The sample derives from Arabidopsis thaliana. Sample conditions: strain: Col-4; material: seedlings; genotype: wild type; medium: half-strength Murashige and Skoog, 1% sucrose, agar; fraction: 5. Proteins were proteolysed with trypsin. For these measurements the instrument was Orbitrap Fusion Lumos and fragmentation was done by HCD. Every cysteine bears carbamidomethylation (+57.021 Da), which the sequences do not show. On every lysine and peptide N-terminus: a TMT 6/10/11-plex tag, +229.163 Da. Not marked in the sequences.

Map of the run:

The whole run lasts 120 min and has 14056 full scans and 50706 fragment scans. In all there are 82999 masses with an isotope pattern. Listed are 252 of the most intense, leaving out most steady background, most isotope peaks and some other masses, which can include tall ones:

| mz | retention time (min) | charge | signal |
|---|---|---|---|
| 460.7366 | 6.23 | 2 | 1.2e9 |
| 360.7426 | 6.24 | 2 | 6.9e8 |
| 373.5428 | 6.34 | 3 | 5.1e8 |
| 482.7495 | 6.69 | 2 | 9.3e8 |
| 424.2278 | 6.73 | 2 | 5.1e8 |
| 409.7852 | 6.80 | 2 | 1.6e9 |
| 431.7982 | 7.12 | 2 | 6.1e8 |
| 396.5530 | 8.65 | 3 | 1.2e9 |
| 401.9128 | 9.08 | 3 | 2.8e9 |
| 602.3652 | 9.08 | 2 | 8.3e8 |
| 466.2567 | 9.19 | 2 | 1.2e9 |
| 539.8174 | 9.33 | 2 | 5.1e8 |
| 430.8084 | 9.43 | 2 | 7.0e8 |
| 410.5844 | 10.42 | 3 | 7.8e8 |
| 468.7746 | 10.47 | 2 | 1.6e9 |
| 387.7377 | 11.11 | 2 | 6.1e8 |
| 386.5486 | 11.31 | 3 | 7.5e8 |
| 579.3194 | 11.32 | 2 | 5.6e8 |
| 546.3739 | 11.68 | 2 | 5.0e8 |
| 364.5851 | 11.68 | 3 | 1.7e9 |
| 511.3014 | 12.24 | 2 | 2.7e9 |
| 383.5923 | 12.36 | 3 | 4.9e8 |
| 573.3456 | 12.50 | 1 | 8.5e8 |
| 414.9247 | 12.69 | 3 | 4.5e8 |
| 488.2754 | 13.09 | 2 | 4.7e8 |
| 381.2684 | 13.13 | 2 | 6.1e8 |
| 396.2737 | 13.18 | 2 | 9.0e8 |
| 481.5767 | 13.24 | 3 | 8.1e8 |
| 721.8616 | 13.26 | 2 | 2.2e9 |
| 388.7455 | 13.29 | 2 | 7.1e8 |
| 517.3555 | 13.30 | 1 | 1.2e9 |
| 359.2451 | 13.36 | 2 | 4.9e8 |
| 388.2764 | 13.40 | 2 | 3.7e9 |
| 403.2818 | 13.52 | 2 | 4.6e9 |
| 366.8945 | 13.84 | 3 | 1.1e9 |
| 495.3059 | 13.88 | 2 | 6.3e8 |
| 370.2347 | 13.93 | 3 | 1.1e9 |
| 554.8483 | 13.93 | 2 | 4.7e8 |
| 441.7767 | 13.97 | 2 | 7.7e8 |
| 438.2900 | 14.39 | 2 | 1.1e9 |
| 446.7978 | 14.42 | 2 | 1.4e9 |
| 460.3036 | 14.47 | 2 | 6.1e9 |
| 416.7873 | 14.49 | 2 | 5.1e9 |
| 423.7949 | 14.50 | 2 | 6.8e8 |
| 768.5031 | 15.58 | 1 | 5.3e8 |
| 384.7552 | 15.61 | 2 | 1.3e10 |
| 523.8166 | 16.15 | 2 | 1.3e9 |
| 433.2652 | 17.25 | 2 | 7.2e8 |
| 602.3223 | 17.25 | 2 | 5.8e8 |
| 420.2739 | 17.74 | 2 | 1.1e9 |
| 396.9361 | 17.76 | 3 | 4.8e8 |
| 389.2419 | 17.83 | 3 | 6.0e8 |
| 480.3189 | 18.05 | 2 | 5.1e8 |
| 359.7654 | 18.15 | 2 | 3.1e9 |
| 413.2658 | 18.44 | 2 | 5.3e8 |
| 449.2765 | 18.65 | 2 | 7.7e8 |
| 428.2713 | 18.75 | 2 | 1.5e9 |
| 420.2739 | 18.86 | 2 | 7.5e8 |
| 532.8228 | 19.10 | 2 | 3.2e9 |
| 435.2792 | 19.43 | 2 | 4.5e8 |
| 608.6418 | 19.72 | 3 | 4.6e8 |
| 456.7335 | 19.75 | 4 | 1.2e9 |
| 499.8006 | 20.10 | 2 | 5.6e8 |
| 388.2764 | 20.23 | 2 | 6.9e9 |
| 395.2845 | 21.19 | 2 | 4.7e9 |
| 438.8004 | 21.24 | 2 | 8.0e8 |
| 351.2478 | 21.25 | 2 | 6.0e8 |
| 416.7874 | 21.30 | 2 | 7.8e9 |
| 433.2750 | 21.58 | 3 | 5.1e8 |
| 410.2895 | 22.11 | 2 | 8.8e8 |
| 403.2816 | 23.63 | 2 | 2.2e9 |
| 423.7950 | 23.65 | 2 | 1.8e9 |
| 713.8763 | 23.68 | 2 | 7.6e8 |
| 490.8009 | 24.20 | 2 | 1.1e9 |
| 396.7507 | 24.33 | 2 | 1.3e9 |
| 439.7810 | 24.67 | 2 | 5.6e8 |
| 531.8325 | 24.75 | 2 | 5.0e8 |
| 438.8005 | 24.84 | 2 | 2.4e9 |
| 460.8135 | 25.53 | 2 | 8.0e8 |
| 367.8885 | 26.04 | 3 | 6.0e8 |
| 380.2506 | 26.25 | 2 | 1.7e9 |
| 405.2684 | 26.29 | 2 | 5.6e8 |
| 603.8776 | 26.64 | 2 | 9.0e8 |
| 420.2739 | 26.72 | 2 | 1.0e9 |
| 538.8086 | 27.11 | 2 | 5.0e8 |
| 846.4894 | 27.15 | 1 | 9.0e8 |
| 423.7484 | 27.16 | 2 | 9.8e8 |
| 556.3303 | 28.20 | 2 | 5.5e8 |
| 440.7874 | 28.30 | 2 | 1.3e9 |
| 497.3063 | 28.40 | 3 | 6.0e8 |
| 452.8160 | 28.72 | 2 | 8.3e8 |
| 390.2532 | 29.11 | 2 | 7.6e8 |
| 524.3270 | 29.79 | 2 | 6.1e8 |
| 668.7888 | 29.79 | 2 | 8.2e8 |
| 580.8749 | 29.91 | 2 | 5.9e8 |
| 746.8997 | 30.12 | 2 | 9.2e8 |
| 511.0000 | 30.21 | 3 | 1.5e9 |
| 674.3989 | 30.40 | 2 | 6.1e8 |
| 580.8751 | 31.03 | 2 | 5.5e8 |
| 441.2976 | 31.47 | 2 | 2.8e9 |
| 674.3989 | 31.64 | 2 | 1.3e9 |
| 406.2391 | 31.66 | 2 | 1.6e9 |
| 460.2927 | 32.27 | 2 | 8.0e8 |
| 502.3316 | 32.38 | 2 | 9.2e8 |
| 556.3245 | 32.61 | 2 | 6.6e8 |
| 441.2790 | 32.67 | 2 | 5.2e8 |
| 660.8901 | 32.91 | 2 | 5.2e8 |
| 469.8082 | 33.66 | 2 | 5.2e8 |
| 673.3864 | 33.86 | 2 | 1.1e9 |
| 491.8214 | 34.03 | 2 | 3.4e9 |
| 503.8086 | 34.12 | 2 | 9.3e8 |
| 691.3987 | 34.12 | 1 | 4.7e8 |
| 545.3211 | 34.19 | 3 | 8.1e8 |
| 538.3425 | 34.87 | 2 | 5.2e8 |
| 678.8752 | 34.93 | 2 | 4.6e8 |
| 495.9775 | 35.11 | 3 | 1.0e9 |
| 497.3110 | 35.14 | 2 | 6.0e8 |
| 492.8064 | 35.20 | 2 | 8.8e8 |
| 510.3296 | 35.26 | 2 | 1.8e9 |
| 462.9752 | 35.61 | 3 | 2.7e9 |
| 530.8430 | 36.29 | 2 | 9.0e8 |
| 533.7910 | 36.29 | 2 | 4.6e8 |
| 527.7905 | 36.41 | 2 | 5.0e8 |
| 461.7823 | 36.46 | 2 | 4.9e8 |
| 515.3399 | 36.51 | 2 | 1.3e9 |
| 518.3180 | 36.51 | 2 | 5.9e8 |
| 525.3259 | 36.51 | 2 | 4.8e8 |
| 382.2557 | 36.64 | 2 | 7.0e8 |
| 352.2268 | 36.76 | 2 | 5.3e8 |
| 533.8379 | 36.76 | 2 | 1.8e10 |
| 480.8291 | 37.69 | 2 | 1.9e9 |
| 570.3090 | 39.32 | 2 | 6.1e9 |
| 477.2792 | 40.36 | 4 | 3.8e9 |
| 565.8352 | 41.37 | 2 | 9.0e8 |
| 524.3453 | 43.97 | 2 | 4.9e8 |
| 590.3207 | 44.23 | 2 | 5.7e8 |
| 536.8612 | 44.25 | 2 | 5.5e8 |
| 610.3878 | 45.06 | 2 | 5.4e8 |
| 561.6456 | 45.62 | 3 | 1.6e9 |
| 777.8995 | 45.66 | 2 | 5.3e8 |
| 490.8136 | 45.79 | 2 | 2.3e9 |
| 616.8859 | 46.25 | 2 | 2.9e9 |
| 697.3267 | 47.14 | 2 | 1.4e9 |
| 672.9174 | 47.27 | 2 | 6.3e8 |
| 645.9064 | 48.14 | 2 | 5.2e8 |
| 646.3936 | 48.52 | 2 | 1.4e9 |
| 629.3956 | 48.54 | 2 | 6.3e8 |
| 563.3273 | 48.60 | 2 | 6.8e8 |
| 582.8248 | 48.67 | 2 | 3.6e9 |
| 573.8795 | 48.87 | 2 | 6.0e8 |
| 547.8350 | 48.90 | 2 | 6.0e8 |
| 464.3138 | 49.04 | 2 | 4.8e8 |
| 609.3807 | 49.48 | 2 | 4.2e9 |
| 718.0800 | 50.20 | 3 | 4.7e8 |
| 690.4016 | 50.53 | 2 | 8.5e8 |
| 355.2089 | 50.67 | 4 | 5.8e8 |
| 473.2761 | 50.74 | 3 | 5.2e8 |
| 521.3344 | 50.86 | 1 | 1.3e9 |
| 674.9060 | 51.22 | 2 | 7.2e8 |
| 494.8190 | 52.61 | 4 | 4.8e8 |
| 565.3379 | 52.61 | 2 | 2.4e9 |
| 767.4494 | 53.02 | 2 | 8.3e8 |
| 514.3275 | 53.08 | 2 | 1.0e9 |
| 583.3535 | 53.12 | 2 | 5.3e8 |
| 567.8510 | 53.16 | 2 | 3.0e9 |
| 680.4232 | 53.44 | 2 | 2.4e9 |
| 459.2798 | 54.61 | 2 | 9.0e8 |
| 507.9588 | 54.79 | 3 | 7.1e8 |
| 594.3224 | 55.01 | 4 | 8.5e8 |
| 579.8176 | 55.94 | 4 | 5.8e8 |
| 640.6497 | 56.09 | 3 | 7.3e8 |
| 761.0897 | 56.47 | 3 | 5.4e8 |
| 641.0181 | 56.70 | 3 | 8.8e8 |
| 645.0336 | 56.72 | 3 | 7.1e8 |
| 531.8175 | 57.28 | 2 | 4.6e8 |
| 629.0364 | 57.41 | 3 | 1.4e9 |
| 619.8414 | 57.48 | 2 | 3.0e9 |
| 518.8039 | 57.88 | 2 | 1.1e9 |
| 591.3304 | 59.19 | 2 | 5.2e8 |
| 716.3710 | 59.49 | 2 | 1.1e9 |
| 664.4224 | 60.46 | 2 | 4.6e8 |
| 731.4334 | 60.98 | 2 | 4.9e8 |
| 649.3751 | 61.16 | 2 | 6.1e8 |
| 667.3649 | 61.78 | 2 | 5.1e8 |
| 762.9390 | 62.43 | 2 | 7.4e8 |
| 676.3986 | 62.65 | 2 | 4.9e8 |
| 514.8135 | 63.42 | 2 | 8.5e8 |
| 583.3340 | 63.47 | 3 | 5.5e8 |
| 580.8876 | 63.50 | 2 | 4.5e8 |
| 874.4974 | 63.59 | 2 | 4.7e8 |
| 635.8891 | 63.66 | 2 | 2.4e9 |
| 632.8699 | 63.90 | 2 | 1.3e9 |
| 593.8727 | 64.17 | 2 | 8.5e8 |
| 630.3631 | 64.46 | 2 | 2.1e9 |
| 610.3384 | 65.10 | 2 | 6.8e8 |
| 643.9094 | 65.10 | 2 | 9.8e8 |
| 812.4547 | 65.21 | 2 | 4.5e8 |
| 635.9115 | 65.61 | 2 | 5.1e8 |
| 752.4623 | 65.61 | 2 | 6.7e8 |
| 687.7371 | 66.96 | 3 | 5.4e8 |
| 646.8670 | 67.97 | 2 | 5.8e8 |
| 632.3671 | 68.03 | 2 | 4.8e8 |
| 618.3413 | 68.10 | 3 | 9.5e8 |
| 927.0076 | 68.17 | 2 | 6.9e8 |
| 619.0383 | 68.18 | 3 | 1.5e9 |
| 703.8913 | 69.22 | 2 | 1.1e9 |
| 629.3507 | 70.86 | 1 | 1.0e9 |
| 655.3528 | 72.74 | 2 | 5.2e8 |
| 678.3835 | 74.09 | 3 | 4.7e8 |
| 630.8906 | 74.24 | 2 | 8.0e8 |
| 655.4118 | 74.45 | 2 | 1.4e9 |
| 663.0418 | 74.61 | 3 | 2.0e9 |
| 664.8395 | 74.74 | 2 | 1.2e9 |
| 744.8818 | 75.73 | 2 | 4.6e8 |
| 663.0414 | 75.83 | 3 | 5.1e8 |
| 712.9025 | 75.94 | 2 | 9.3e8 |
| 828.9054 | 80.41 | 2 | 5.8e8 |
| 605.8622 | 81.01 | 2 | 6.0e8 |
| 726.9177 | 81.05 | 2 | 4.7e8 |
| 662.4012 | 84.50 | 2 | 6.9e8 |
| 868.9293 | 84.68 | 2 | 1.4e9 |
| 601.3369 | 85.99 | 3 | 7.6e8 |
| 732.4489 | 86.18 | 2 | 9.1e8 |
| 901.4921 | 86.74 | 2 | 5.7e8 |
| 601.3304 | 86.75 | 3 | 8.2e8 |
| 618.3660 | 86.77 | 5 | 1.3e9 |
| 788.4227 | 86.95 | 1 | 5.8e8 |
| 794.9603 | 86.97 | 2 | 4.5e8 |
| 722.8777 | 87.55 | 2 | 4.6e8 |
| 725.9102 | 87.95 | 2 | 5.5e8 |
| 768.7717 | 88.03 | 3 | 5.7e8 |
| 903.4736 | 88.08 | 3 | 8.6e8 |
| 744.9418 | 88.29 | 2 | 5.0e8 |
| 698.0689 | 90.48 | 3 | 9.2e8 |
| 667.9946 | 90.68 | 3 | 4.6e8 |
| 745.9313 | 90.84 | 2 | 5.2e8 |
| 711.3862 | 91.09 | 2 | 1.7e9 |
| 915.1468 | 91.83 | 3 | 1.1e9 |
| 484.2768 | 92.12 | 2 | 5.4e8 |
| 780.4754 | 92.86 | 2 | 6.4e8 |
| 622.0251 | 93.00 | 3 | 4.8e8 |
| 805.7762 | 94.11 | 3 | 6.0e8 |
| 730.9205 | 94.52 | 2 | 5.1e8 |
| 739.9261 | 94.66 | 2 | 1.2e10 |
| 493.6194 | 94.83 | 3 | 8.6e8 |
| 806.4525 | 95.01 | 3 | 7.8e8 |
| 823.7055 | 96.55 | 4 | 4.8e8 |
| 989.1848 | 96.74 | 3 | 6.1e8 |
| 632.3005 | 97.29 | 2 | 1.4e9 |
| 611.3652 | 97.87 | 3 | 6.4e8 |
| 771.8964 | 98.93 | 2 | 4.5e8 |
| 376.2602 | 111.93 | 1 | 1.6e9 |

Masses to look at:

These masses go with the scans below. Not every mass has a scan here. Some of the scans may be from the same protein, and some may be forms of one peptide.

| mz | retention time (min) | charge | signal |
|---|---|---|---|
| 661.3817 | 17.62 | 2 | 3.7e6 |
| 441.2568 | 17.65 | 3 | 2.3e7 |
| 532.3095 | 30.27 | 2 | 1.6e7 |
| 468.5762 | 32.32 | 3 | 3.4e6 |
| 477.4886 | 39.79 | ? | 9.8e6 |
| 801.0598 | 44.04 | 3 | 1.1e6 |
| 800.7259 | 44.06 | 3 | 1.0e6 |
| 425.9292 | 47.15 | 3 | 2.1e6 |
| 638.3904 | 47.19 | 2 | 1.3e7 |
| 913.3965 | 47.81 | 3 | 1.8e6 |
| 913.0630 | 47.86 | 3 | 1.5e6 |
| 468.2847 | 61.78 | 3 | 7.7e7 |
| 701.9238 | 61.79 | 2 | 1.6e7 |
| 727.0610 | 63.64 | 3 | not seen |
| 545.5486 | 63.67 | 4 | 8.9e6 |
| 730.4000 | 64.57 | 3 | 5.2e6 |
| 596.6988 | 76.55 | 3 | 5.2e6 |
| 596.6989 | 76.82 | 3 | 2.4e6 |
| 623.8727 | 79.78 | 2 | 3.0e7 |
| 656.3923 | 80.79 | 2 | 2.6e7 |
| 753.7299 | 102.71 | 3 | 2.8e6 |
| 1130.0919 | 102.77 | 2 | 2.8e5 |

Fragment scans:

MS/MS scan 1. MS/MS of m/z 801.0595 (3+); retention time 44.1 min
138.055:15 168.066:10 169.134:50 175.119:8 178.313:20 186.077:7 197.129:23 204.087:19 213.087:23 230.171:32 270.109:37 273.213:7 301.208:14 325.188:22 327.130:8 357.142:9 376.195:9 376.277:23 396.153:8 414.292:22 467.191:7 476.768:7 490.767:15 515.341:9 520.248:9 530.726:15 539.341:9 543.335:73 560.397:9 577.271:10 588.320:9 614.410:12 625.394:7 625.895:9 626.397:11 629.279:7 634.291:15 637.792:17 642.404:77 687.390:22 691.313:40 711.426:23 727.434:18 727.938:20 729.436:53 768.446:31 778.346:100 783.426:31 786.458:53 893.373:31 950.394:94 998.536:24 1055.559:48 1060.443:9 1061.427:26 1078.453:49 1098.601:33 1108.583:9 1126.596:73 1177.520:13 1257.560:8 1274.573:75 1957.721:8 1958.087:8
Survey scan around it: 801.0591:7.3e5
Ions assigned: y1 = 175.119, y4 = 376.195, y6 = 520.248, y7 = 577.271, y8 = 634.291, y9 = 691.313, y10 = 778.346, y11 = 893.373, y12 = 950.394, y13 = 1078.453, y14 = 1177.520, y15 = 1274.573, y15^2 = 637.792, b1 = 301.208, b2 = 414.292, b3 = 543.335, b4 = 642.404, b5 = 729.436, b6 = 786.458, b8 = 998.536, b9 = 1055.559, b10 = 1126.596, y12-NH3^2 = 467.191, y13-H2O = 1060.443, y13-NH3 = 1061.427, y13-H2O^2 = 530.726, y15-NH3^2 = 629.279, b5-H2O = 711.426, b6-H2O = 768.446, b10-H2O = 1108.583, a1 = 273.213, a3 = 515.341, a4 = 614.410, a10 = 1098.601, internal-PV-CO = 169.134, internal-PV = 197.129, internal-PD = 213.087, internal-GPD = 270.109, internal-PVQ = 325.188, internal-GPDG = 327.130, internal-SGPD = 357.142, whole tag = 230.171
ID: AIEVSGPDGAPVQGN[+0.9840]SGGGGSSGGR at M+1
Match confidence: 90%

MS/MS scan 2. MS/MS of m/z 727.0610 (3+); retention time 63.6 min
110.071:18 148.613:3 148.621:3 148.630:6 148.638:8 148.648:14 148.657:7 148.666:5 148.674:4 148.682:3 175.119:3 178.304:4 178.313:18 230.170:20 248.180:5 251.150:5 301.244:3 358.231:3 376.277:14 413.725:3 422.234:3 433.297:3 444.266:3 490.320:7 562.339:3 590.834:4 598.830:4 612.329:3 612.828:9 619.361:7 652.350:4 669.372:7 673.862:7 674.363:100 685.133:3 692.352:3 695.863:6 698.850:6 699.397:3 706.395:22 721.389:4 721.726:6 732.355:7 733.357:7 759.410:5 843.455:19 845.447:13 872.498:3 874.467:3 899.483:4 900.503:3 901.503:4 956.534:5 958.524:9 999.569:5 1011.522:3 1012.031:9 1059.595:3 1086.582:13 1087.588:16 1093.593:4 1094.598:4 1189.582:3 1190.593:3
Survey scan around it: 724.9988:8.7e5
Ions assigned: y1 = 376.277, y2 = 490.320, y3 = 619.361, y4 = 706.395, y5 = 843.455, y5^2 = 422.234, y6 = 956.534, y7 = 1093.593, b2 = 444.266, b4 = 732.355, b5 = 845.447, b6 = 958.524, b7 = 1086.582, b8^2 = 612.329, a1 = 301.244, precursor-NH3^3 = 721.389, immonium H = 110.071, whole tag = 230.170, precursor-NH3^3+i = 721.726, b7+i = 1087.588, y7+i = 1094.598
ID: VDCQLLQHLHSENK
Match confidence: 99%
Likely also present: QVALDSGVPAIAEHEGK, charge 3, m/z 727.08; its peaks: y2 = 433.297, y3 = 562.339, y4 = 699.397, y6 = 899.483, b7 = 900.503, b8 = 999.569

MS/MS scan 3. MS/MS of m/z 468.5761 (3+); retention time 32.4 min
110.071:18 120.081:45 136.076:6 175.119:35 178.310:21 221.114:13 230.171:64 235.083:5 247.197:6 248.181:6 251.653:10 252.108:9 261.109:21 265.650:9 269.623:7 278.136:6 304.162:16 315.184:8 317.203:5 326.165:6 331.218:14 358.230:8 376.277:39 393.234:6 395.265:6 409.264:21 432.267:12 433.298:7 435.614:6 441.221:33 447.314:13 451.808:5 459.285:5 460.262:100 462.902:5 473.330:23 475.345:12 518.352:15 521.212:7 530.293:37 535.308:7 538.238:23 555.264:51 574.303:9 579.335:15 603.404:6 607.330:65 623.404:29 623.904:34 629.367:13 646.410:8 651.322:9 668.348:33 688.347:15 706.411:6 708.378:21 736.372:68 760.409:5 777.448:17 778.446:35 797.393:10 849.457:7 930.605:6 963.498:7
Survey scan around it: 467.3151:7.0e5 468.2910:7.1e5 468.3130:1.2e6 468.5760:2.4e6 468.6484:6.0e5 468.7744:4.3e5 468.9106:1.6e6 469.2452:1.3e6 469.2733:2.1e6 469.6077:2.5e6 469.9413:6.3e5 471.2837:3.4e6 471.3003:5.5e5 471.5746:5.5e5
Ions assigned: y1 = 175.119, y2 = 304.162, y3 = 441.221, y3^2 = 221.114, y4 = 555.264, y4^2 = 278.136, y5 = 668.348, y6 = 797.393, b1 = 331.218, b2 = 460.262, b3 = 607.330, b4 = 736.372, b5 = 849.457, b6 = 963.498, y4-NH3 = 538.238, y4-NH3^2 = 269.623, y5-NH3 = 651.322, y5-NH3^2 = 326.165, a2 = 432.267, a3 = 579.335, a4 = 708.378, precursor-NH3^3 = 462.902, internal-NH = 252.108, immonium H = 110.071, immonium F = 120.081, whole tag = 230.171
ID: TEFELNHER
Match confidence: 99%

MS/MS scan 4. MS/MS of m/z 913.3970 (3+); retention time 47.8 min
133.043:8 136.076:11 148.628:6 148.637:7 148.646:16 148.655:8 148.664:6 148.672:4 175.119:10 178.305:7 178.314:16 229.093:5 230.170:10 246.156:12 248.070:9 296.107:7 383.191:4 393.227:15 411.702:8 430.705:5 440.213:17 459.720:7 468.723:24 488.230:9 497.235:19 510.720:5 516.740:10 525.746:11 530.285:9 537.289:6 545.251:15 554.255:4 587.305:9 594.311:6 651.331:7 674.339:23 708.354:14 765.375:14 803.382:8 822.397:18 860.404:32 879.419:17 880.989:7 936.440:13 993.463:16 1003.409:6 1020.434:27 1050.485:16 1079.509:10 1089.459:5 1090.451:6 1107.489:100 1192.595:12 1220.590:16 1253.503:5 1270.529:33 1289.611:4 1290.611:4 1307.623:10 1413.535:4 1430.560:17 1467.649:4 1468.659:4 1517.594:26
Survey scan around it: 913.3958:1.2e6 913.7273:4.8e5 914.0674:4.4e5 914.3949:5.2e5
Ions assigned: y1 = 175.119, y2 = 246.156, y4 = 530.285, y5 = 587.305, y6 = 674.339, y7 = 803.382, y8 = 860.404, y8^2 = 430.705, y9 = 1020.434, y9^2 = 510.720, y11 = 1270.529, y12 = 1430.560, y13 = 1517.594, b3 = 537.289, b4 = 594.311, b5 = 651.331, b6 = 708.354, b7 = 765.375, b8 = 822.397, b9 = 879.419, b10 = 936.440, b11 = 993.463, b12 = 1050.485, b14 = 1220.590, b15 = 1307.623, b16 = 1467.649, y9-NH3 = 1003.409, y10-H2O = 1089.459, y11-NH3 = 1253.503, y12-NH3 = 1413.535, b15-H2O = 1289.611, a14 = 1192.595, internal-GGGG = 229.093, internal-SC = 248.070, immonium C(cam) = 133.043, immonium Y = 136.076, whole tag = 230.170, b15-H2O+i = 1290.611, b16+i = 1468.659
ID: YGSGGGGGGGGGGLSCYSCGESGHFAR at M+1
Match confidence: 99%

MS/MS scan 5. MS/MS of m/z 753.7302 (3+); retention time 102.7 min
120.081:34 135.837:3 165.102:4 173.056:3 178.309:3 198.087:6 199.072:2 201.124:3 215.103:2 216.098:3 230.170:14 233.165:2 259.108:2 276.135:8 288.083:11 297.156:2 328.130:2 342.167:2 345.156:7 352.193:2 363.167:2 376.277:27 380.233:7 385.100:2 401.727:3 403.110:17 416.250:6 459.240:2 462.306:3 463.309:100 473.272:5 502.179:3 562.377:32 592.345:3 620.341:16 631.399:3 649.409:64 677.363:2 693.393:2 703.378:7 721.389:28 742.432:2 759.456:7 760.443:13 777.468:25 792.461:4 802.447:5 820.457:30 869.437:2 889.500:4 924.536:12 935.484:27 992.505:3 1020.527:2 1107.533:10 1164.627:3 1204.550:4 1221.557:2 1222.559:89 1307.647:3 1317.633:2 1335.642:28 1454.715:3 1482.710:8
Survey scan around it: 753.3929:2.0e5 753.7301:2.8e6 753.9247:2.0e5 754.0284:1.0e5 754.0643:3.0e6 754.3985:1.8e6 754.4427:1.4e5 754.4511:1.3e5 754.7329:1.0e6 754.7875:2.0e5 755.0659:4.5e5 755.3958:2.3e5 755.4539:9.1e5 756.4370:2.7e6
Ions assigned: y1 = 376.277, y2 = 463.309, y3 = 562.377, y4 = 649.409, y5 = 777.468, y6 = 924.536, b1 = 416.250, b2 = 473.272, b3 = 620.341, b4 = 721.389, b5 = 820.457, b6 = 935.484, b7 = 992.505, b8 = 1107.533, b9 = 1222.559, b10 = 1335.642, b11 = 1482.710, y4-H2O = 631.399, y5-H2O = 759.456, y5-NH3 = 760.443, y5-H2O^2 = 380.233, b4-H2O = 703.378, b5-H2O = 802.447, b9-H2O = 1204.550, b10-H2O = 1317.633, a3 = 592.345, a4 = 693.393, a5 = 792.461, a10 = 1307.647, a11 = 1454.715, internal-DG = 173.056, internal-QS-H2O = 198.087, internal-TV = 201.124, internal-VD = 215.103, internal-QS = 216.098, internal-FQ = 276.135, internal-DGD = 288.083, internal-FQS-H2O = 345.156, internal-FQS = 363.167, internal-DGDD = 403.110, immonium F = 120.081, whole tag = 230.170
ID: WGFTVDGDDLFQSVSK
Match confidence: 99%

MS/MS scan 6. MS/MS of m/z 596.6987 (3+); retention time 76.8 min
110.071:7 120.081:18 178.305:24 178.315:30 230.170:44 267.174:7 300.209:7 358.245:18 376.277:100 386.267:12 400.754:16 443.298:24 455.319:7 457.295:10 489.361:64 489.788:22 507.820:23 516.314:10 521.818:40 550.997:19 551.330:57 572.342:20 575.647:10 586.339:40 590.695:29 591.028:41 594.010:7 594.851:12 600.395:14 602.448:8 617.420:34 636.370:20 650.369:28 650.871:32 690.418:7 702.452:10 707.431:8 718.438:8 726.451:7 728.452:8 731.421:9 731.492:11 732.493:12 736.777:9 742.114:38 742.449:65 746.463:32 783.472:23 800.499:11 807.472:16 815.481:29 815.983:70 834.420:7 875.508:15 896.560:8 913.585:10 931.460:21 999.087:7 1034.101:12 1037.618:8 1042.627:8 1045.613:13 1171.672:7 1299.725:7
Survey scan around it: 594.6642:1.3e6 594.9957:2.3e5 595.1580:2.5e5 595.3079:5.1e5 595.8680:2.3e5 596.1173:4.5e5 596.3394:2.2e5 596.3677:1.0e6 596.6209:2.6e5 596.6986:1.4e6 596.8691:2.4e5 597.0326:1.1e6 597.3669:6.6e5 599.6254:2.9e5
Ions assigned: y1 = 376.277, y2 = 489.361, y3 = 617.420, y4 = 746.463, y5 = 875.508, y7 = 1045.613, b2^2 = 267.174, b5 = 800.499, b5^2 = 400.754, b6 = 913.585, b6^2 = 457.295, b7 = 1042.627, b7^2 = 521.818, b8 = 1171.672, b8^2 = 586.339, b9 = 1299.725, b9^2 = 650.369, y3-NH3 = 600.395, y4-H2O = 728.452, b2-NH3 = 516.314, b4-NH3 = 726.451, b5-NH3 = 783.472, b6-NH3 = 896.560, precursor-H2O^3 = 590.695, precursor-NH3^3 = 591.028, immonium F = 120.081, whole tag = 230.170, b9^2+i = 650.871
ID: RFPIGLEEQIK
Match confidence: 99%

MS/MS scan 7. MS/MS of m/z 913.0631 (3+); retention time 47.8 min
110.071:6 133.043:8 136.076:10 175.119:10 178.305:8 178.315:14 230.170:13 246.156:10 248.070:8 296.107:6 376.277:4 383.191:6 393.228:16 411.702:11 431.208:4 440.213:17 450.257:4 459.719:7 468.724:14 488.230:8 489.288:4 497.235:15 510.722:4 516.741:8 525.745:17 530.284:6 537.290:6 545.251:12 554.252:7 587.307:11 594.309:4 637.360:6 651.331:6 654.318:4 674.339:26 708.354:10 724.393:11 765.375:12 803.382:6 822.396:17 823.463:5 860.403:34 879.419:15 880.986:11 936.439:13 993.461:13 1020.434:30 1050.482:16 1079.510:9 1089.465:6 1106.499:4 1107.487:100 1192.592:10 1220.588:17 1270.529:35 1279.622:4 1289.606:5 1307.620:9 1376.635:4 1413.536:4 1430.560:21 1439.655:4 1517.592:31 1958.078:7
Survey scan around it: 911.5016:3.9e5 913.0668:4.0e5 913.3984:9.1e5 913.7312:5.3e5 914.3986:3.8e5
Ions assigned: y1 = 175.119, y2 = 246.156, y4 = 530.284, y5 = 587.307, y6 = 674.339, y7 = 803.382, y8 = 860.403, y9 = 1020.434, y9^2 = 510.722, y11 = 1270.529, y12 = 1430.560, y13 = 1517.592, b2 = 450.257, b3 = 537.290, b4 = 594.309, b5 = 651.331, b6 = 708.354, b7 = 765.375, b8 = 822.396, b9 = 879.419, b10 = 936.439, b11 = 993.461, b12 = 1050.482, b14 = 1220.588, b15 = 1307.620, y10-H2O = 1089.465, y12-NH3 = 1413.536, b15-H2O = 1289.606, a14 = 1192.592, a15 = 1279.622, internal-SC = 248.070, immonium H = 110.071, immonium C(cam) = 133.043, immonium Y = 136.076, whole tag = 230.170
ID: YGSGGGGGGGGGGLSCYSCGESGHFAR
Match confidence: 99%

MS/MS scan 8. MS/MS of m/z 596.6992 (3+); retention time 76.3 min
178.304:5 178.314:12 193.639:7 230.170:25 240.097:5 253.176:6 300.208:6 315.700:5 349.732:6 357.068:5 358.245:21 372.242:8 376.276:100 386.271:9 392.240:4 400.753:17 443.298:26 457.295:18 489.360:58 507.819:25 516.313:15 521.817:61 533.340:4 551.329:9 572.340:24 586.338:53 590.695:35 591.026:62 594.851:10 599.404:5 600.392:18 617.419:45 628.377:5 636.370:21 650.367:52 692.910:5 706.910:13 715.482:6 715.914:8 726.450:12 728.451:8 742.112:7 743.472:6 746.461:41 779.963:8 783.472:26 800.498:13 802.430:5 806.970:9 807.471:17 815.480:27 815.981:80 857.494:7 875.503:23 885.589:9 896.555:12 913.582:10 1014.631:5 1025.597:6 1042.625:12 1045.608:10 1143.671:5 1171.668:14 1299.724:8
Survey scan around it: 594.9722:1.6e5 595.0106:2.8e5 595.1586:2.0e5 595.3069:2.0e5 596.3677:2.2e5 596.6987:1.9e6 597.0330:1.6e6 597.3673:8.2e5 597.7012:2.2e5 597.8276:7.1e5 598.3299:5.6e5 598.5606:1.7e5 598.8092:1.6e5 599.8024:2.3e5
The same precursor as scan 6. Recurring here: scan 6's b9, b9^2, y1, y2, y3, y4, y5 and y7.
Ions assigned: y1 = 376.276, y2 = 489.360, y3 = 617.419, y4 = 746.461, y5 = 875.503, y7 = 1045.608, y9^2 = 628.377, b1 = 386.271, b1^2 = 193.639, b2 = 533.340, b3^2 = 315.700, b4 = 743.472, b4^2 = 372.242, b5 = 800.498, b5^2 = 400.753, b6 = 913.582, b6^2 = 457.295, b7 = 1042.625, b7^2 = 521.817, b8 = 1171.668, b8^2 = 586.338, b9 = 1299.724, b9^2 = 650.367, b10^2 = 706.910, y3-H2O = 599.404, y3-NH3 = 600.392, y4-H2O = 728.451, y5-H2O = 857.494, y10-H2O^2 = 692.910, b2-NH3 = 516.313, b4-NH3 = 726.450, b5-NH3 = 783.472, b5-NH3^2 = 392.240, b6-NH3 = 896.555, b7-NH3 = 1025.597, a4 = 715.482, a6 = 885.589, a7 = 1014.631, a8 = 1143.671, precursor-H2O^3 = 590.695, precursor-NH3^3 = 591.026, whole tag = 230.170
ID: RFPIGLEEQIK
Match confidence: 99%

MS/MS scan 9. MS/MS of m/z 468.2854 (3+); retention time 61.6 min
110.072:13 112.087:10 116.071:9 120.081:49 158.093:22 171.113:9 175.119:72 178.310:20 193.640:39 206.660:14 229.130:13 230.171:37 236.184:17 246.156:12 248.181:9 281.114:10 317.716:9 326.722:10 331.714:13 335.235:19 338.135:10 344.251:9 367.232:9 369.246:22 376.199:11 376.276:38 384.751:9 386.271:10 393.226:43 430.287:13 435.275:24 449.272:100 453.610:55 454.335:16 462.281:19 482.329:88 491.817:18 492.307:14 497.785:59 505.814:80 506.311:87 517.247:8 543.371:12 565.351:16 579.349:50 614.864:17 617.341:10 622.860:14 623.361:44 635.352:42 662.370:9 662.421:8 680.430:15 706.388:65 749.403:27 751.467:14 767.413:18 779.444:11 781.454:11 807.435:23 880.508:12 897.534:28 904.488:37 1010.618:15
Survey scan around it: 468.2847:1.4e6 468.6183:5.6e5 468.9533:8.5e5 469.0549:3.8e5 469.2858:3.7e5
Ions assigned: y1 = 175.119, y2 = 246.156, y3 = 393.226, y4 = 506.311, y5 = 635.352, y6 = 706.388, y7 = 807.435, y8 = 904.488, b1 = 386.271, b1^2 = 193.640, b5^2 = 384.751, b6 = 897.534, b6^2 = 449.272, b7 = 1010.618, b7^2 = 505.814, b8^2 = 579.349, b9^2 = 614.864, y1-NH3 = 158.093, y2-NH3 = 229.130, y3-NH3 = 376.199, y5-H2O = 617.341, b2-NH3 = 482.329, b4-NH3 = 680.430, b5-NH3 = 751.467, b6-NH3 = 880.508, precursor-H2O^3 = 462.281, immonium R-NH3 = 112.087, immonium F = 120.081, whole tag = 230.171
ID: RIPTAELFAR
Match confidence: 99%

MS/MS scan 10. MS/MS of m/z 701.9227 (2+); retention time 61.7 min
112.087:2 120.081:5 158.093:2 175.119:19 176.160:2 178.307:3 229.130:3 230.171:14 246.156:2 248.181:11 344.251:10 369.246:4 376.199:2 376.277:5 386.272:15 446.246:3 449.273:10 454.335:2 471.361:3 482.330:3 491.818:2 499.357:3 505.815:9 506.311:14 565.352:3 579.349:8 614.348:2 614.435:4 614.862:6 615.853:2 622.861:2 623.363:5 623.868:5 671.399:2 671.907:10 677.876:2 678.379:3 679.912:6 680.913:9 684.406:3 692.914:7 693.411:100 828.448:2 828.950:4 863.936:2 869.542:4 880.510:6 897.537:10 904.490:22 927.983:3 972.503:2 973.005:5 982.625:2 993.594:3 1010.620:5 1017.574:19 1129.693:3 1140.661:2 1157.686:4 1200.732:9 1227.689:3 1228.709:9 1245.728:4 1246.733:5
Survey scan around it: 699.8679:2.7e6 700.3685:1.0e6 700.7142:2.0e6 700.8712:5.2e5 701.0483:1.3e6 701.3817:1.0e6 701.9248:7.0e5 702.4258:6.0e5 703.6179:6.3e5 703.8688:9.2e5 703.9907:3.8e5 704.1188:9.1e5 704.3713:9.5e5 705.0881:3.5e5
Same neutral mass as scan 9, in a different charge state and at about the same time. Recurring here: scan 9's b7, b7^2, b8^2, b9^2, y1, y2, y4 and y8.
Ions assigned: y1 = 175.119, y2 = 246.156, y4 = 506.311, y8 = 904.490, y9 = 1017.574, b1 = 386.272, b2 = 499.357, b6 = 897.537, b6^2 = 449.273, b7 = 1010.620, b7^2 = 505.815, b8 = 1157.686, b8^2 = 579.349, b9^2 = 614.862, y1-NH3 = 158.093, y2-NH3 = 229.130, y3-NH3 = 376.199, b2-NH3 = 482.330, b6-NH3 = 880.510, b7-NH3 = 993.594, b8-NH3 = 1140.661, a2 = 471.361, a6 = 869.542, a7 = 982.625, a8 = 1129.693, precursor-H2O^2 = 692.914, precursor-NH3^2 = 693.411, immonium R-NH3 = 112.087, immonium F = 120.081, whole tag = 230.171
ID: RIPTAELFAR
Match confidence: 99%

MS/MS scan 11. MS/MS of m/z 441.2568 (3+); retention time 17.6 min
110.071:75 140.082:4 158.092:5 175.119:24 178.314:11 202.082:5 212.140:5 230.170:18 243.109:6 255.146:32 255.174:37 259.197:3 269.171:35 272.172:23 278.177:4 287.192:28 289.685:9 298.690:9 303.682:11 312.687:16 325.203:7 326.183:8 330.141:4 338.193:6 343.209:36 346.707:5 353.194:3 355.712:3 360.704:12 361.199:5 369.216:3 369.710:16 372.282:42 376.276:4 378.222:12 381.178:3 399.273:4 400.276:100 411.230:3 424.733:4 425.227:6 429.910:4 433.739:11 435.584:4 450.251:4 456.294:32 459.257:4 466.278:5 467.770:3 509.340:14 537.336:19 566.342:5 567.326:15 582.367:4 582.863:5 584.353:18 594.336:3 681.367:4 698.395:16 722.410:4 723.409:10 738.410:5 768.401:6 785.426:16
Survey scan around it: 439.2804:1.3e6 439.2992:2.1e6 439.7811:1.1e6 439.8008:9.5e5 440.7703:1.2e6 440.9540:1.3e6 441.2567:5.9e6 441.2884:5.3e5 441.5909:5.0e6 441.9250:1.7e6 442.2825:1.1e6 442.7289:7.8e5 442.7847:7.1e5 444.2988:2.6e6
Ions assigned: y1 = 175.119, y2 = 272.172, y3 = 343.209, y4 = 456.294, y5 = 584.353, y6 = 698.395, y7 = 785.426, b1 = 287.192, b2 = 400.276, b3 = 537.336, b3^2 = 269.171, b4^2 = 312.687, b5 = 738.410, b5^2 = 369.710, b6^2 = 433.739, y1-NH3 = 158.092, y2-NH3 = 255.146, y3-NH3 = 326.183, y5-NH3 = 567.326, y6-NH3 = 681.367, y7-NH3 = 768.401, b4-H2O^2 = 303.682, b5-H2O^2 = 360.704, b5-NH3^2 = 361.199, b6-H2O^2 = 424.733, b6-NH3^2 = 425.227, a1 = 259.197, a2 = 372.282, a3 = 509.340, precursor-NH3^3 = 435.584, internal-SN = 202.082, internal-NQ = 243.109, internal-SNQ = 330.141, immonium H = 110.071, whole tag = 230.170
ID: GLHSNQIAPR
Match confidence: 99%

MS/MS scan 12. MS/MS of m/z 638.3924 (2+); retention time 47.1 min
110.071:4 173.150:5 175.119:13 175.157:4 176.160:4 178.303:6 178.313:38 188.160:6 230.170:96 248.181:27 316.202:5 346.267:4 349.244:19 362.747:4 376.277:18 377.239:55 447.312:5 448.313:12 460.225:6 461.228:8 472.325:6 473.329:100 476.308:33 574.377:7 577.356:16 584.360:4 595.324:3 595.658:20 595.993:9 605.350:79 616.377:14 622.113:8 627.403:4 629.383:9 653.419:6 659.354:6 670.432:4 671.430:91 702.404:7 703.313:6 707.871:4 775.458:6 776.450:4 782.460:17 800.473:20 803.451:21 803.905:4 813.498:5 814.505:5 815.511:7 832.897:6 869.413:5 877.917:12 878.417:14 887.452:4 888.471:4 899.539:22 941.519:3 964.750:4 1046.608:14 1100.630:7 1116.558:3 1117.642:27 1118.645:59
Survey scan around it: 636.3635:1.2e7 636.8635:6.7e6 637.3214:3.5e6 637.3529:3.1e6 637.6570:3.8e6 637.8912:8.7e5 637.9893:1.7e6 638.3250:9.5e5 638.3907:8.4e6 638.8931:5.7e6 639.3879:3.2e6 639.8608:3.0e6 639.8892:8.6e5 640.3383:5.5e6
Ions assigned: y1 = 376.277, y2 = 473.329, y3 = 574.377, y4 = 671.430, y5 = 800.473, y6 = 899.539, b1 = 377.239, b2 = 476.308, b3 = 605.350, b4 = 702.404, b5 = 803.451, y4-H2O = 653.419, y5-H2O = 782.460, a1 = 349.244, a2 = 448.313, a3 = 577.356, a5 = 775.458, precursor-H2O^2 = 629.383, whole tag = 230.170
ID: FVEPTPK
Match confidence: 99%

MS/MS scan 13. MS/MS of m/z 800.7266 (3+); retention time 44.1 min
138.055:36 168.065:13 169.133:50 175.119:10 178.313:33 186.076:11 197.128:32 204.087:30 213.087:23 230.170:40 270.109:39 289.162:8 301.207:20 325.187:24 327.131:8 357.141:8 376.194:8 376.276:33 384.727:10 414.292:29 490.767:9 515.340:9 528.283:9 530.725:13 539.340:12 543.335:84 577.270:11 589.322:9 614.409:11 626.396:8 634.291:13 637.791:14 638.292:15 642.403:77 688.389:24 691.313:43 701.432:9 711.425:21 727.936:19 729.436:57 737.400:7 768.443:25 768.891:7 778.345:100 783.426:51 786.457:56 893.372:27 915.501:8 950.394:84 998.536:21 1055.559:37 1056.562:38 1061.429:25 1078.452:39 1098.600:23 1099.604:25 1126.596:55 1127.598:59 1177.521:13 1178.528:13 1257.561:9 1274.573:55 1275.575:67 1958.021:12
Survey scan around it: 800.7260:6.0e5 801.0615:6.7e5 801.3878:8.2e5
Ions assigned: y1 = 175.119, y3 = 289.162, y4 = 376.194, y7 = 577.270, y8 = 634.291, y9 = 691.313, y10 = 778.345, y11 = 893.372, y12 = 950.394, y13 = 1078.452, y14 = 1177.521, y15 = 1274.573, y15^2 = 637.791, b1 = 301.207, b2 = 414.292, b3 = 543.335, b4 = 642.403, b5 = 729.436, b6 = 786.457, b8 = 998.536, b9 = 1055.559, b10 = 1126.596, y13-NH3 = 1061.429, y13-H2O^2 = 530.725, b5-H2O = 711.425, b6-H2O = 768.443, a3 = 515.340, a4 = 614.409, a10 = 1098.600, internal-PV-CO = 169.133, internal-PV = 197.128, internal-PD = 213.087, internal-GPD = 270.109, internal-PVQ = 325.187, internal-GPDG = 327.131, internal-SGPD = 357.141, whole tag = 230.170, y15^2+i = 638.292, b9+i = 1056.562, a10+i = 1099.604, b10+i = 1127.598, y14+i = 1178.528, y15+i = 1275.575
ID: AIEVSGPDGAPVQGN[+0.9840]SGGGGSSGGR
Match confidence: 99%

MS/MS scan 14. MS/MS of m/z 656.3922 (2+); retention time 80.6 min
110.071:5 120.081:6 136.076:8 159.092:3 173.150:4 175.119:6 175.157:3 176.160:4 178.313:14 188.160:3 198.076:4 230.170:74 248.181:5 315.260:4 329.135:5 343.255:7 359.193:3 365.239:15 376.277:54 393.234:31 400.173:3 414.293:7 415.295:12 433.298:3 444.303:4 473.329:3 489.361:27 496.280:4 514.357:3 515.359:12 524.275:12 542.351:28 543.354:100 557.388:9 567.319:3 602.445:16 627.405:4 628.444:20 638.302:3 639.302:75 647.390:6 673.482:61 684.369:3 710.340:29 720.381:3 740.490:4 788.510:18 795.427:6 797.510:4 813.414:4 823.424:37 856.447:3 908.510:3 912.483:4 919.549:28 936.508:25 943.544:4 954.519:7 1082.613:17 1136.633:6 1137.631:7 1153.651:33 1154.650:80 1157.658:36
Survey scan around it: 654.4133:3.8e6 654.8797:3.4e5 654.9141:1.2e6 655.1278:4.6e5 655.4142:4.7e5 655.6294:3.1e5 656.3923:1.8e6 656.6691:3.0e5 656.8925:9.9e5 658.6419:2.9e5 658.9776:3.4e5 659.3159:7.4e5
Ions assigned: y1 = 376.277, y2 = 489.361, y3 = 602.445, y4 = 673.482, y5 = 788.510, y6 = 919.549, b1 = 393.234, b2 = 524.275, b3 = 639.302, b4 = 710.340, b5 = 823.424, b6 = 936.508, a1 = 365.239, a2 = 496.280, a5 = 795.427, a6 = 908.510, precursor-H2O^2 = 647.390, immonium Y = 136.076, whole tag = 230.170
ID: YMDALLK
Match confidence: 99%

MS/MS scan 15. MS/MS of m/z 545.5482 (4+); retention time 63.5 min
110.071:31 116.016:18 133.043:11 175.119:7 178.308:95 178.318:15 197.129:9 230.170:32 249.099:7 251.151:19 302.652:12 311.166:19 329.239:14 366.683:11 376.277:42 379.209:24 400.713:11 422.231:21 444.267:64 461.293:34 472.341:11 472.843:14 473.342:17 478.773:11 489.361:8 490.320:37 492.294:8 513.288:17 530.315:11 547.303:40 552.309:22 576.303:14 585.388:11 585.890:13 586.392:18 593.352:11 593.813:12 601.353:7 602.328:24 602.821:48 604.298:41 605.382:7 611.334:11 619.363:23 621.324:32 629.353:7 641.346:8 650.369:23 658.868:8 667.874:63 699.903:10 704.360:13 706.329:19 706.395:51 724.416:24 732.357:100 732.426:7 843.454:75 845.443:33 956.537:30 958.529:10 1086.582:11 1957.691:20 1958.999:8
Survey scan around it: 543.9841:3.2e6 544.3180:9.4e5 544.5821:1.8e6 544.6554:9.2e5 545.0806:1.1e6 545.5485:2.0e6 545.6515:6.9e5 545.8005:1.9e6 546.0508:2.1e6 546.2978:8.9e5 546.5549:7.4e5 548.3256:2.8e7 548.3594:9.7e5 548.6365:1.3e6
Same neutral mass as scan 2, in a different charge state and at about the same time. Recurring here: that scan's b7, y1, y2, y3, y4, y5, y5^2 and y6.
Ions assigned: y1 = 376.277, y2 = 490.320, y3 = 619.363, y4 = 706.395, y5 = 843.454, y5^2 = 422.231, y6 = 956.537, y6^2 = 478.773, y7^2 = 547.303, y8^2 = 611.334, y9^2 = 667.874, y10^2 = 724.416, b1 = 329.239, b2 = 444.267, b3 = 604.298, b4 = 732.357, b5 = 845.443, b6 = 958.529, b7 = 1086.582, y3-H2O = 601.353, y8-NH3^2 = 602.821, y9-H2O^2 = 658.868, a3 = 576.303, a4 = 704.360, internal-HL = 251.151, internal-LQH = 379.209, internal-LLQH = 492.294, immonium H = 110.071, immonium C(cam) = 133.043, whole tag = 230.170
ID: VDCQLLQHLHSENK
Match confidence: 99%

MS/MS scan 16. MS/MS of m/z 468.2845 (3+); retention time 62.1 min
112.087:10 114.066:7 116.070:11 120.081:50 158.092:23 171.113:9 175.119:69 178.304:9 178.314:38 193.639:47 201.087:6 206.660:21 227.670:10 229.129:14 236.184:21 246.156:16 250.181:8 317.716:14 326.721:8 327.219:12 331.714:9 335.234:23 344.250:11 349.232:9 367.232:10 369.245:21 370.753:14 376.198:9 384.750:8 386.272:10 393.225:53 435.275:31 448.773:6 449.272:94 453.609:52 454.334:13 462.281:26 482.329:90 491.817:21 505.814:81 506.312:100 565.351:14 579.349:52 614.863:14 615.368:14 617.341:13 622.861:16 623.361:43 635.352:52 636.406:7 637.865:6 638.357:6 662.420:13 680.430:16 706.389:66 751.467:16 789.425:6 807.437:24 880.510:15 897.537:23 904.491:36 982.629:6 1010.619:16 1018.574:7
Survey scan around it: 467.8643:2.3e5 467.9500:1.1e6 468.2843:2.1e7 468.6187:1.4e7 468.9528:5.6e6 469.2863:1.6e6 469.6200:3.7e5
Same neutral mass as scan 10, in a different charge state and at about the same time. Recurring here: scan 10's b7, b7^2, b8^2, b9^2, y1, y2, y4 and y8.
Ions assigned: y1 = 175.119, y2 = 246.156, y3 = 393.225, y4 = 506.312, y5 = 635.352, y6 = 706.389, y7 = 807.437, y8 = 904.491, b1 = 386.272, b1^2 = 193.639, b2^2 = 250.181, b4^2 = 349.232, b5^2 = 384.750, b6 = 897.537, b6^2 = 449.272, b7 = 1010.619, b7^2 = 505.814, b8^2 = 579.349, b9^2 = 614.863, y1-NH3 = 158.092, y2-NH3 = 229.129, y3-NH3 = 376.198, y5-H2O = 617.341, y7-H2O = 789.425, b2-NH3 = 482.329, b4-NH3 = 680.430, b5-NH3 = 751.467, b6-NH3 = 880.510, a7 = 982.629, precursor-H2O^3 = 462.281, internal-AE = 201.087, immonium R-NH3 = 112.087, immonium F = 120.081, b9^2+i = 615.368
ID: RIPTAELFAR
Match confidence: 99%

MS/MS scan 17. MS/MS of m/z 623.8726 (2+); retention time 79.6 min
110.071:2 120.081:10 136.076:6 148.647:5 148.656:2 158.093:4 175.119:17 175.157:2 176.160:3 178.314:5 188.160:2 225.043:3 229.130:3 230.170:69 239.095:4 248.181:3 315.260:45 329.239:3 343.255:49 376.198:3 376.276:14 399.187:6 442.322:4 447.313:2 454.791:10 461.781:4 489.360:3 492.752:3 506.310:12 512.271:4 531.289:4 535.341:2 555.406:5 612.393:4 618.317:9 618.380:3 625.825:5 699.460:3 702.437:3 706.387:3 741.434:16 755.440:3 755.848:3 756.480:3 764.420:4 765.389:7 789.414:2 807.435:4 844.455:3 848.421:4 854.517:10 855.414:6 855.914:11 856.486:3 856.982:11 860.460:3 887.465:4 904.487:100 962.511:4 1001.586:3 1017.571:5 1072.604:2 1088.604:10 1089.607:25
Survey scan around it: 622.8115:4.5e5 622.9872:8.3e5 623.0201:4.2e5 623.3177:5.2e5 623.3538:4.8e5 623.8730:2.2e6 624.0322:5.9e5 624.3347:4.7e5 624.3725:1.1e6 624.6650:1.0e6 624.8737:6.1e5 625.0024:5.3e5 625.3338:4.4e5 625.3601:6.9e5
Compared with scan 10, the neutral mass is about 156.10 Da lighter. Shared peaks include scan 10's y1, y4 and y8. Shifted by that mass: that scan's b2 to 343.255 (b1 here), b6 to 741.434 (b5 here), b7 to 854.517 (b6 here), b8 to 1001.586 (b7 here).
Ions assigned: y1 = 175.119, y4 = 506.310, y6 = 706.387, y7 = 807.435, y8 = 904.487, b1 = 343.255, b4 = 612.393, b5 = 741.434, b6 = 854.517, b7 = 1001.586, y1-NH3 = 158.093, y2-NH3 = 229.130, y3-NH3 = 376.198, y8-NH3 = 887.465, a1 = 315.260, internal-PTAE = 399.187, internal-PTAEL = 512.271, immonium F = 120.081, whole tag = 230.170
ID: IPTAELFAR
Match confidence: 99%

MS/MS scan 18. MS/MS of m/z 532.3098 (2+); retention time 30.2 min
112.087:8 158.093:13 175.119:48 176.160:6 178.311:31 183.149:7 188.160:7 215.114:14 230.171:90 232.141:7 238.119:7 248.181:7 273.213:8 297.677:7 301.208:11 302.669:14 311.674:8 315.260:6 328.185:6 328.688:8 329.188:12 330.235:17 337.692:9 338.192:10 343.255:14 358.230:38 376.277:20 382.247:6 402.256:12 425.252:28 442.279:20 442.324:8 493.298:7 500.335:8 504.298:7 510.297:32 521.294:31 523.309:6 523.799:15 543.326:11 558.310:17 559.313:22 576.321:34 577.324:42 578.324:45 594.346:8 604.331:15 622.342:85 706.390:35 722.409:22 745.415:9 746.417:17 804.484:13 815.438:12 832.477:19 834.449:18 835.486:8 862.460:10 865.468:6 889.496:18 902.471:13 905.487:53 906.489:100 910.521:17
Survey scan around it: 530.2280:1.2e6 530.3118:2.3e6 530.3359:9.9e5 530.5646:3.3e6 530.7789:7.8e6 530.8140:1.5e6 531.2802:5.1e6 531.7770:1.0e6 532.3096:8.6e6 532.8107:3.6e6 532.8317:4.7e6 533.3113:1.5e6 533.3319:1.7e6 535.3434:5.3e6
Ions assigned: y1 = 175.119, y2 = 232.141, y4 = 442.279, y5 = 543.326, y6 = 706.390, b1 = 358.230, b2 = 521.294, b3 = 622.342, b5 = 832.477, b6 = 889.496, y1-NH3 = 158.093, y2-NH3 = 215.114, y4-NH3 = 425.252, b3-H2O = 604.331, a1 = 330.235, a2 = 493.298, a3 = 594.346, a5 = 804.484, precursor-H2O^2 = 523.309, precursor-NH3^2 = 523.799, immonium R-NH3 = 112.087, whole tag = 230.171
ID: QYTPLGR
Match confidence: 95%

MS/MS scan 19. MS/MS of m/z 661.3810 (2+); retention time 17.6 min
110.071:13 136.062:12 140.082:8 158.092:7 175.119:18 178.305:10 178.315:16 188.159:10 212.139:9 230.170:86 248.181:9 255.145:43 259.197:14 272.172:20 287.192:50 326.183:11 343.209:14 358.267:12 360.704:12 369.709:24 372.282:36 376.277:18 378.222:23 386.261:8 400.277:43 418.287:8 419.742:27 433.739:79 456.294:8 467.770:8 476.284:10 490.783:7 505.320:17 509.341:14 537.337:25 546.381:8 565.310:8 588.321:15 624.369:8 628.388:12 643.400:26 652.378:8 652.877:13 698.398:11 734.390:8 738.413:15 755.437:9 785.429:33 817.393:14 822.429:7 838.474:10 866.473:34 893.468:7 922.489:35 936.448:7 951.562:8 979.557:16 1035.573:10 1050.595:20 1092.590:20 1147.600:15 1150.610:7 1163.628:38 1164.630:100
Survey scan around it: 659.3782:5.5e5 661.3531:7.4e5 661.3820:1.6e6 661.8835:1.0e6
The same neutral mass as scan 11, in a different charge state and at about the same time. The peaks in common include scan 11's b5^2, b6^2, y1, y2, y3, y4, y6 and y7.
Ions assigned: y1 = 175.119, y2 = 272.172, y3 = 343.209, y4 = 456.294, y6 = 698.398, y7 = 785.429, y8 = 922.489, y9 = 1035.573, b1 = 287.192, b2 = 400.277, b3 = 537.337, b4 = 624.369, b5 = 738.413, b5^2 = 369.709, b6 = 866.473, b6^2 = 433.739, b7 = 979.557, b8 = 1050.595, y1-NH3 = 158.092, y2-NH3 = 255.145, y3-NH3 = 326.183, b5-H2O^2 = 360.704, a1 = 259.197, a2 = 372.282, a3 = 509.341, a6 = 838.474, a7 = 951.562, precursor-H2O^2 = 652.378, immonium H = 110.071, whole tag = 230.170
ID: GLHSNQIAPR
Match confidence: 99%
Likely also present: GVSDNDEK, charge 2, m/z 661.36; its peaks: y1 = 376.277, b2 = 386.261, y2 = 505.320, b4 = 588.321, y4 = 734.390, b6 = 817.393, y6 = 936.448

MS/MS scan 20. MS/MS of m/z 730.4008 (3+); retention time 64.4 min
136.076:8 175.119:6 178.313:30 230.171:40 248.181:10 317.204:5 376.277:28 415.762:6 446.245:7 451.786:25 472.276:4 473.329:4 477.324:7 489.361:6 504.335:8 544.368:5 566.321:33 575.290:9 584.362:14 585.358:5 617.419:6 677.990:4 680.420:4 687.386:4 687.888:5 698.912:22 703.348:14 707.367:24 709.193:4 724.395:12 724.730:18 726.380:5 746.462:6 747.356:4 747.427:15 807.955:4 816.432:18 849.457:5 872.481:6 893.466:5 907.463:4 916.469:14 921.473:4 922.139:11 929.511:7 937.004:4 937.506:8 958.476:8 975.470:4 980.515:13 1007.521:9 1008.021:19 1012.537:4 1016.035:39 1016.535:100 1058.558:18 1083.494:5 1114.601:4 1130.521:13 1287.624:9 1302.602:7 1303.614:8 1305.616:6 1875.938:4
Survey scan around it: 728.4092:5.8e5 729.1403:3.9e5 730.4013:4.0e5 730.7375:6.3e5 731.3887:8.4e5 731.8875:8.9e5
Ions assigned: y1 = 376.277, y2 = 504.335, y3 = 617.419, y4 = 746.462, y5^2 = 451.786, y8^2 = 566.321, y10^2 = 687.386, y12^2 = 807.955, y13^2 = 872.481, y14^2 = 937.004, b1 = 317.204, b2 = 446.245, b3 = 575.290, b4 = 703.348, b5 = 816.432, b6 = 929.511, b7 = 1058.558, b10 = 1287.624, b14^2 = 907.463, y8-NH3 = 1114.601, precursor-H2O^3 = 724.395, precursor-NH3^3 = 724.730, whole tag = 230.171, y10^2+i = 687.888, y14^2+i = 937.506
ID: SEEQLLEGGDRELQK
Match confidence: 99%

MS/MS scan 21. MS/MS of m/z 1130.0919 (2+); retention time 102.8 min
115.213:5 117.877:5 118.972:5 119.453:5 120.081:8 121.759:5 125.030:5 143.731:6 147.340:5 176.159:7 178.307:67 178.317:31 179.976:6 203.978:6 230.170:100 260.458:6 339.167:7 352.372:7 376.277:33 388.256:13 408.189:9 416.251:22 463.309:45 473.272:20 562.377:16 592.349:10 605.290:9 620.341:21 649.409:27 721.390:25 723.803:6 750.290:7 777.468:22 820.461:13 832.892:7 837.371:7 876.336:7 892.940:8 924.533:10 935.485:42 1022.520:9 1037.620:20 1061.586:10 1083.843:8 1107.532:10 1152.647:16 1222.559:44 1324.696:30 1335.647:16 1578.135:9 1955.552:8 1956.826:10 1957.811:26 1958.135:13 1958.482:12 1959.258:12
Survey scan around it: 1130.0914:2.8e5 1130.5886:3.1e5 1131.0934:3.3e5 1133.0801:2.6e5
The same neutral mass as scan 5, in a different charge state and at about the same time. The peaks in common include that scan's b9, b10, y1, y2, y3, y4, y5 and y6.
Ions assigned: y1 = 376.277, y2 = 463.309, y3 = 562.377, y4 = 649.409, y5 = 777.468, y6 = 924.533, y7 = 1037.620, y8 = 1152.647, y10 = 1324.696, b1 = 416.251, b2 = 473.272, b3 = 620.341, b4 = 721.390, b5 = 820.461, b6 = 935.485, b8 = 1107.532, b9 = 1222.559, b10 = 1335.647, a1 = 388.256, a3 = 592.349, immonium F = 120.081, whole tag = 230.170
ID: WGFTVDGDDLFQSVSK
Match confidence: 99%

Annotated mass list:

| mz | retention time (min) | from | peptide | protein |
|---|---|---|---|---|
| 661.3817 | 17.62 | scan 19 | GLHSNQIAPR | SPP |
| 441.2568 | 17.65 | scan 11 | GLHSNQIAPR | SPP |
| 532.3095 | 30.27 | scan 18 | QYTPLGR | MPPbeta |
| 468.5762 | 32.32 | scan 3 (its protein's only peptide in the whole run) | TEFELNHER | HLB1 (rests on one peptide) |
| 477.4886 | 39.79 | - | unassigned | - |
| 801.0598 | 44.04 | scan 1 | AIEVSGPDGAPVQGN[+0.9840]SGGGGSSGGR at M+1 | CSP4 |
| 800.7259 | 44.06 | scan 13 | AIEVSGPDGAPVQGN[+0.9840]SGGGGSSGGR | CSP4 |
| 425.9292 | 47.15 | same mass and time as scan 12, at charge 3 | FVEPTPK | SPP |
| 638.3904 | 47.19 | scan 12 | FVEPTPK | SPP |
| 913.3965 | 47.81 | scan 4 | YGSGGGGGGGGGGLSCYSCGESGHFAR at M+1 | CSP4 |
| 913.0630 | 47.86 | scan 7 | YGSGGGGGGGGGGLSCYSCGESGHFAR | CSP4 |
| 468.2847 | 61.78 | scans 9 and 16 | RIPTAELFAR | MPPbeta |
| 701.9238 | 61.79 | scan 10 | RIPTAELFAR | MPPbeta |
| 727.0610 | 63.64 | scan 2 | VDCQLLQHLHSENK | SPP |
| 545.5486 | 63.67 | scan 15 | VDCQLLQHLHSENK | SPP |
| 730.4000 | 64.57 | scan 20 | SEEQLLEGGDRELQK | SPP |
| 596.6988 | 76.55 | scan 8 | RFPIGLEEQIK | SPP |
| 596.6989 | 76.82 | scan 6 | RFPIGLEEQIK | SPP |
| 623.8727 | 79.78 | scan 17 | IPTAELFAR | MPPbeta |
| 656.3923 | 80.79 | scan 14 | YMDALLK | SPP |
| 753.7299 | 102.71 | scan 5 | WGFTVDGDDLFQSVSK | SPP |
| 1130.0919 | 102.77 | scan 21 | WGFTVDGDDLFQSVSK | SPP |

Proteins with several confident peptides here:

- Scans 1, 4, 7 and 13: 2 peptides of Cold shock domain-containing protein 4 (CSP4, Q38896). These scans cover residues 75-99 and 167-193 of its 201 residues.
- Scans 2, 5, 6, 8, 11, 12, 14, 15, 19, 20 and 21: 7 peptides of Stromal processing peptidase, chloroplastic (SPP, Q9FIH8). These scans cover residues 332-345, 349-359, 594-600, 918-924, 1021-1036, 1047-1061 and 1138-1147 of its 1265 residues.
- Scans 9, 10, 16, 17 and 18: 3 peptides of Probable mitochondrial-processing peptidase subunit beta, mitochondrial (MPPbeta, Q42290). These scans cover residues 243-249 and 474-483 of its 531 residues.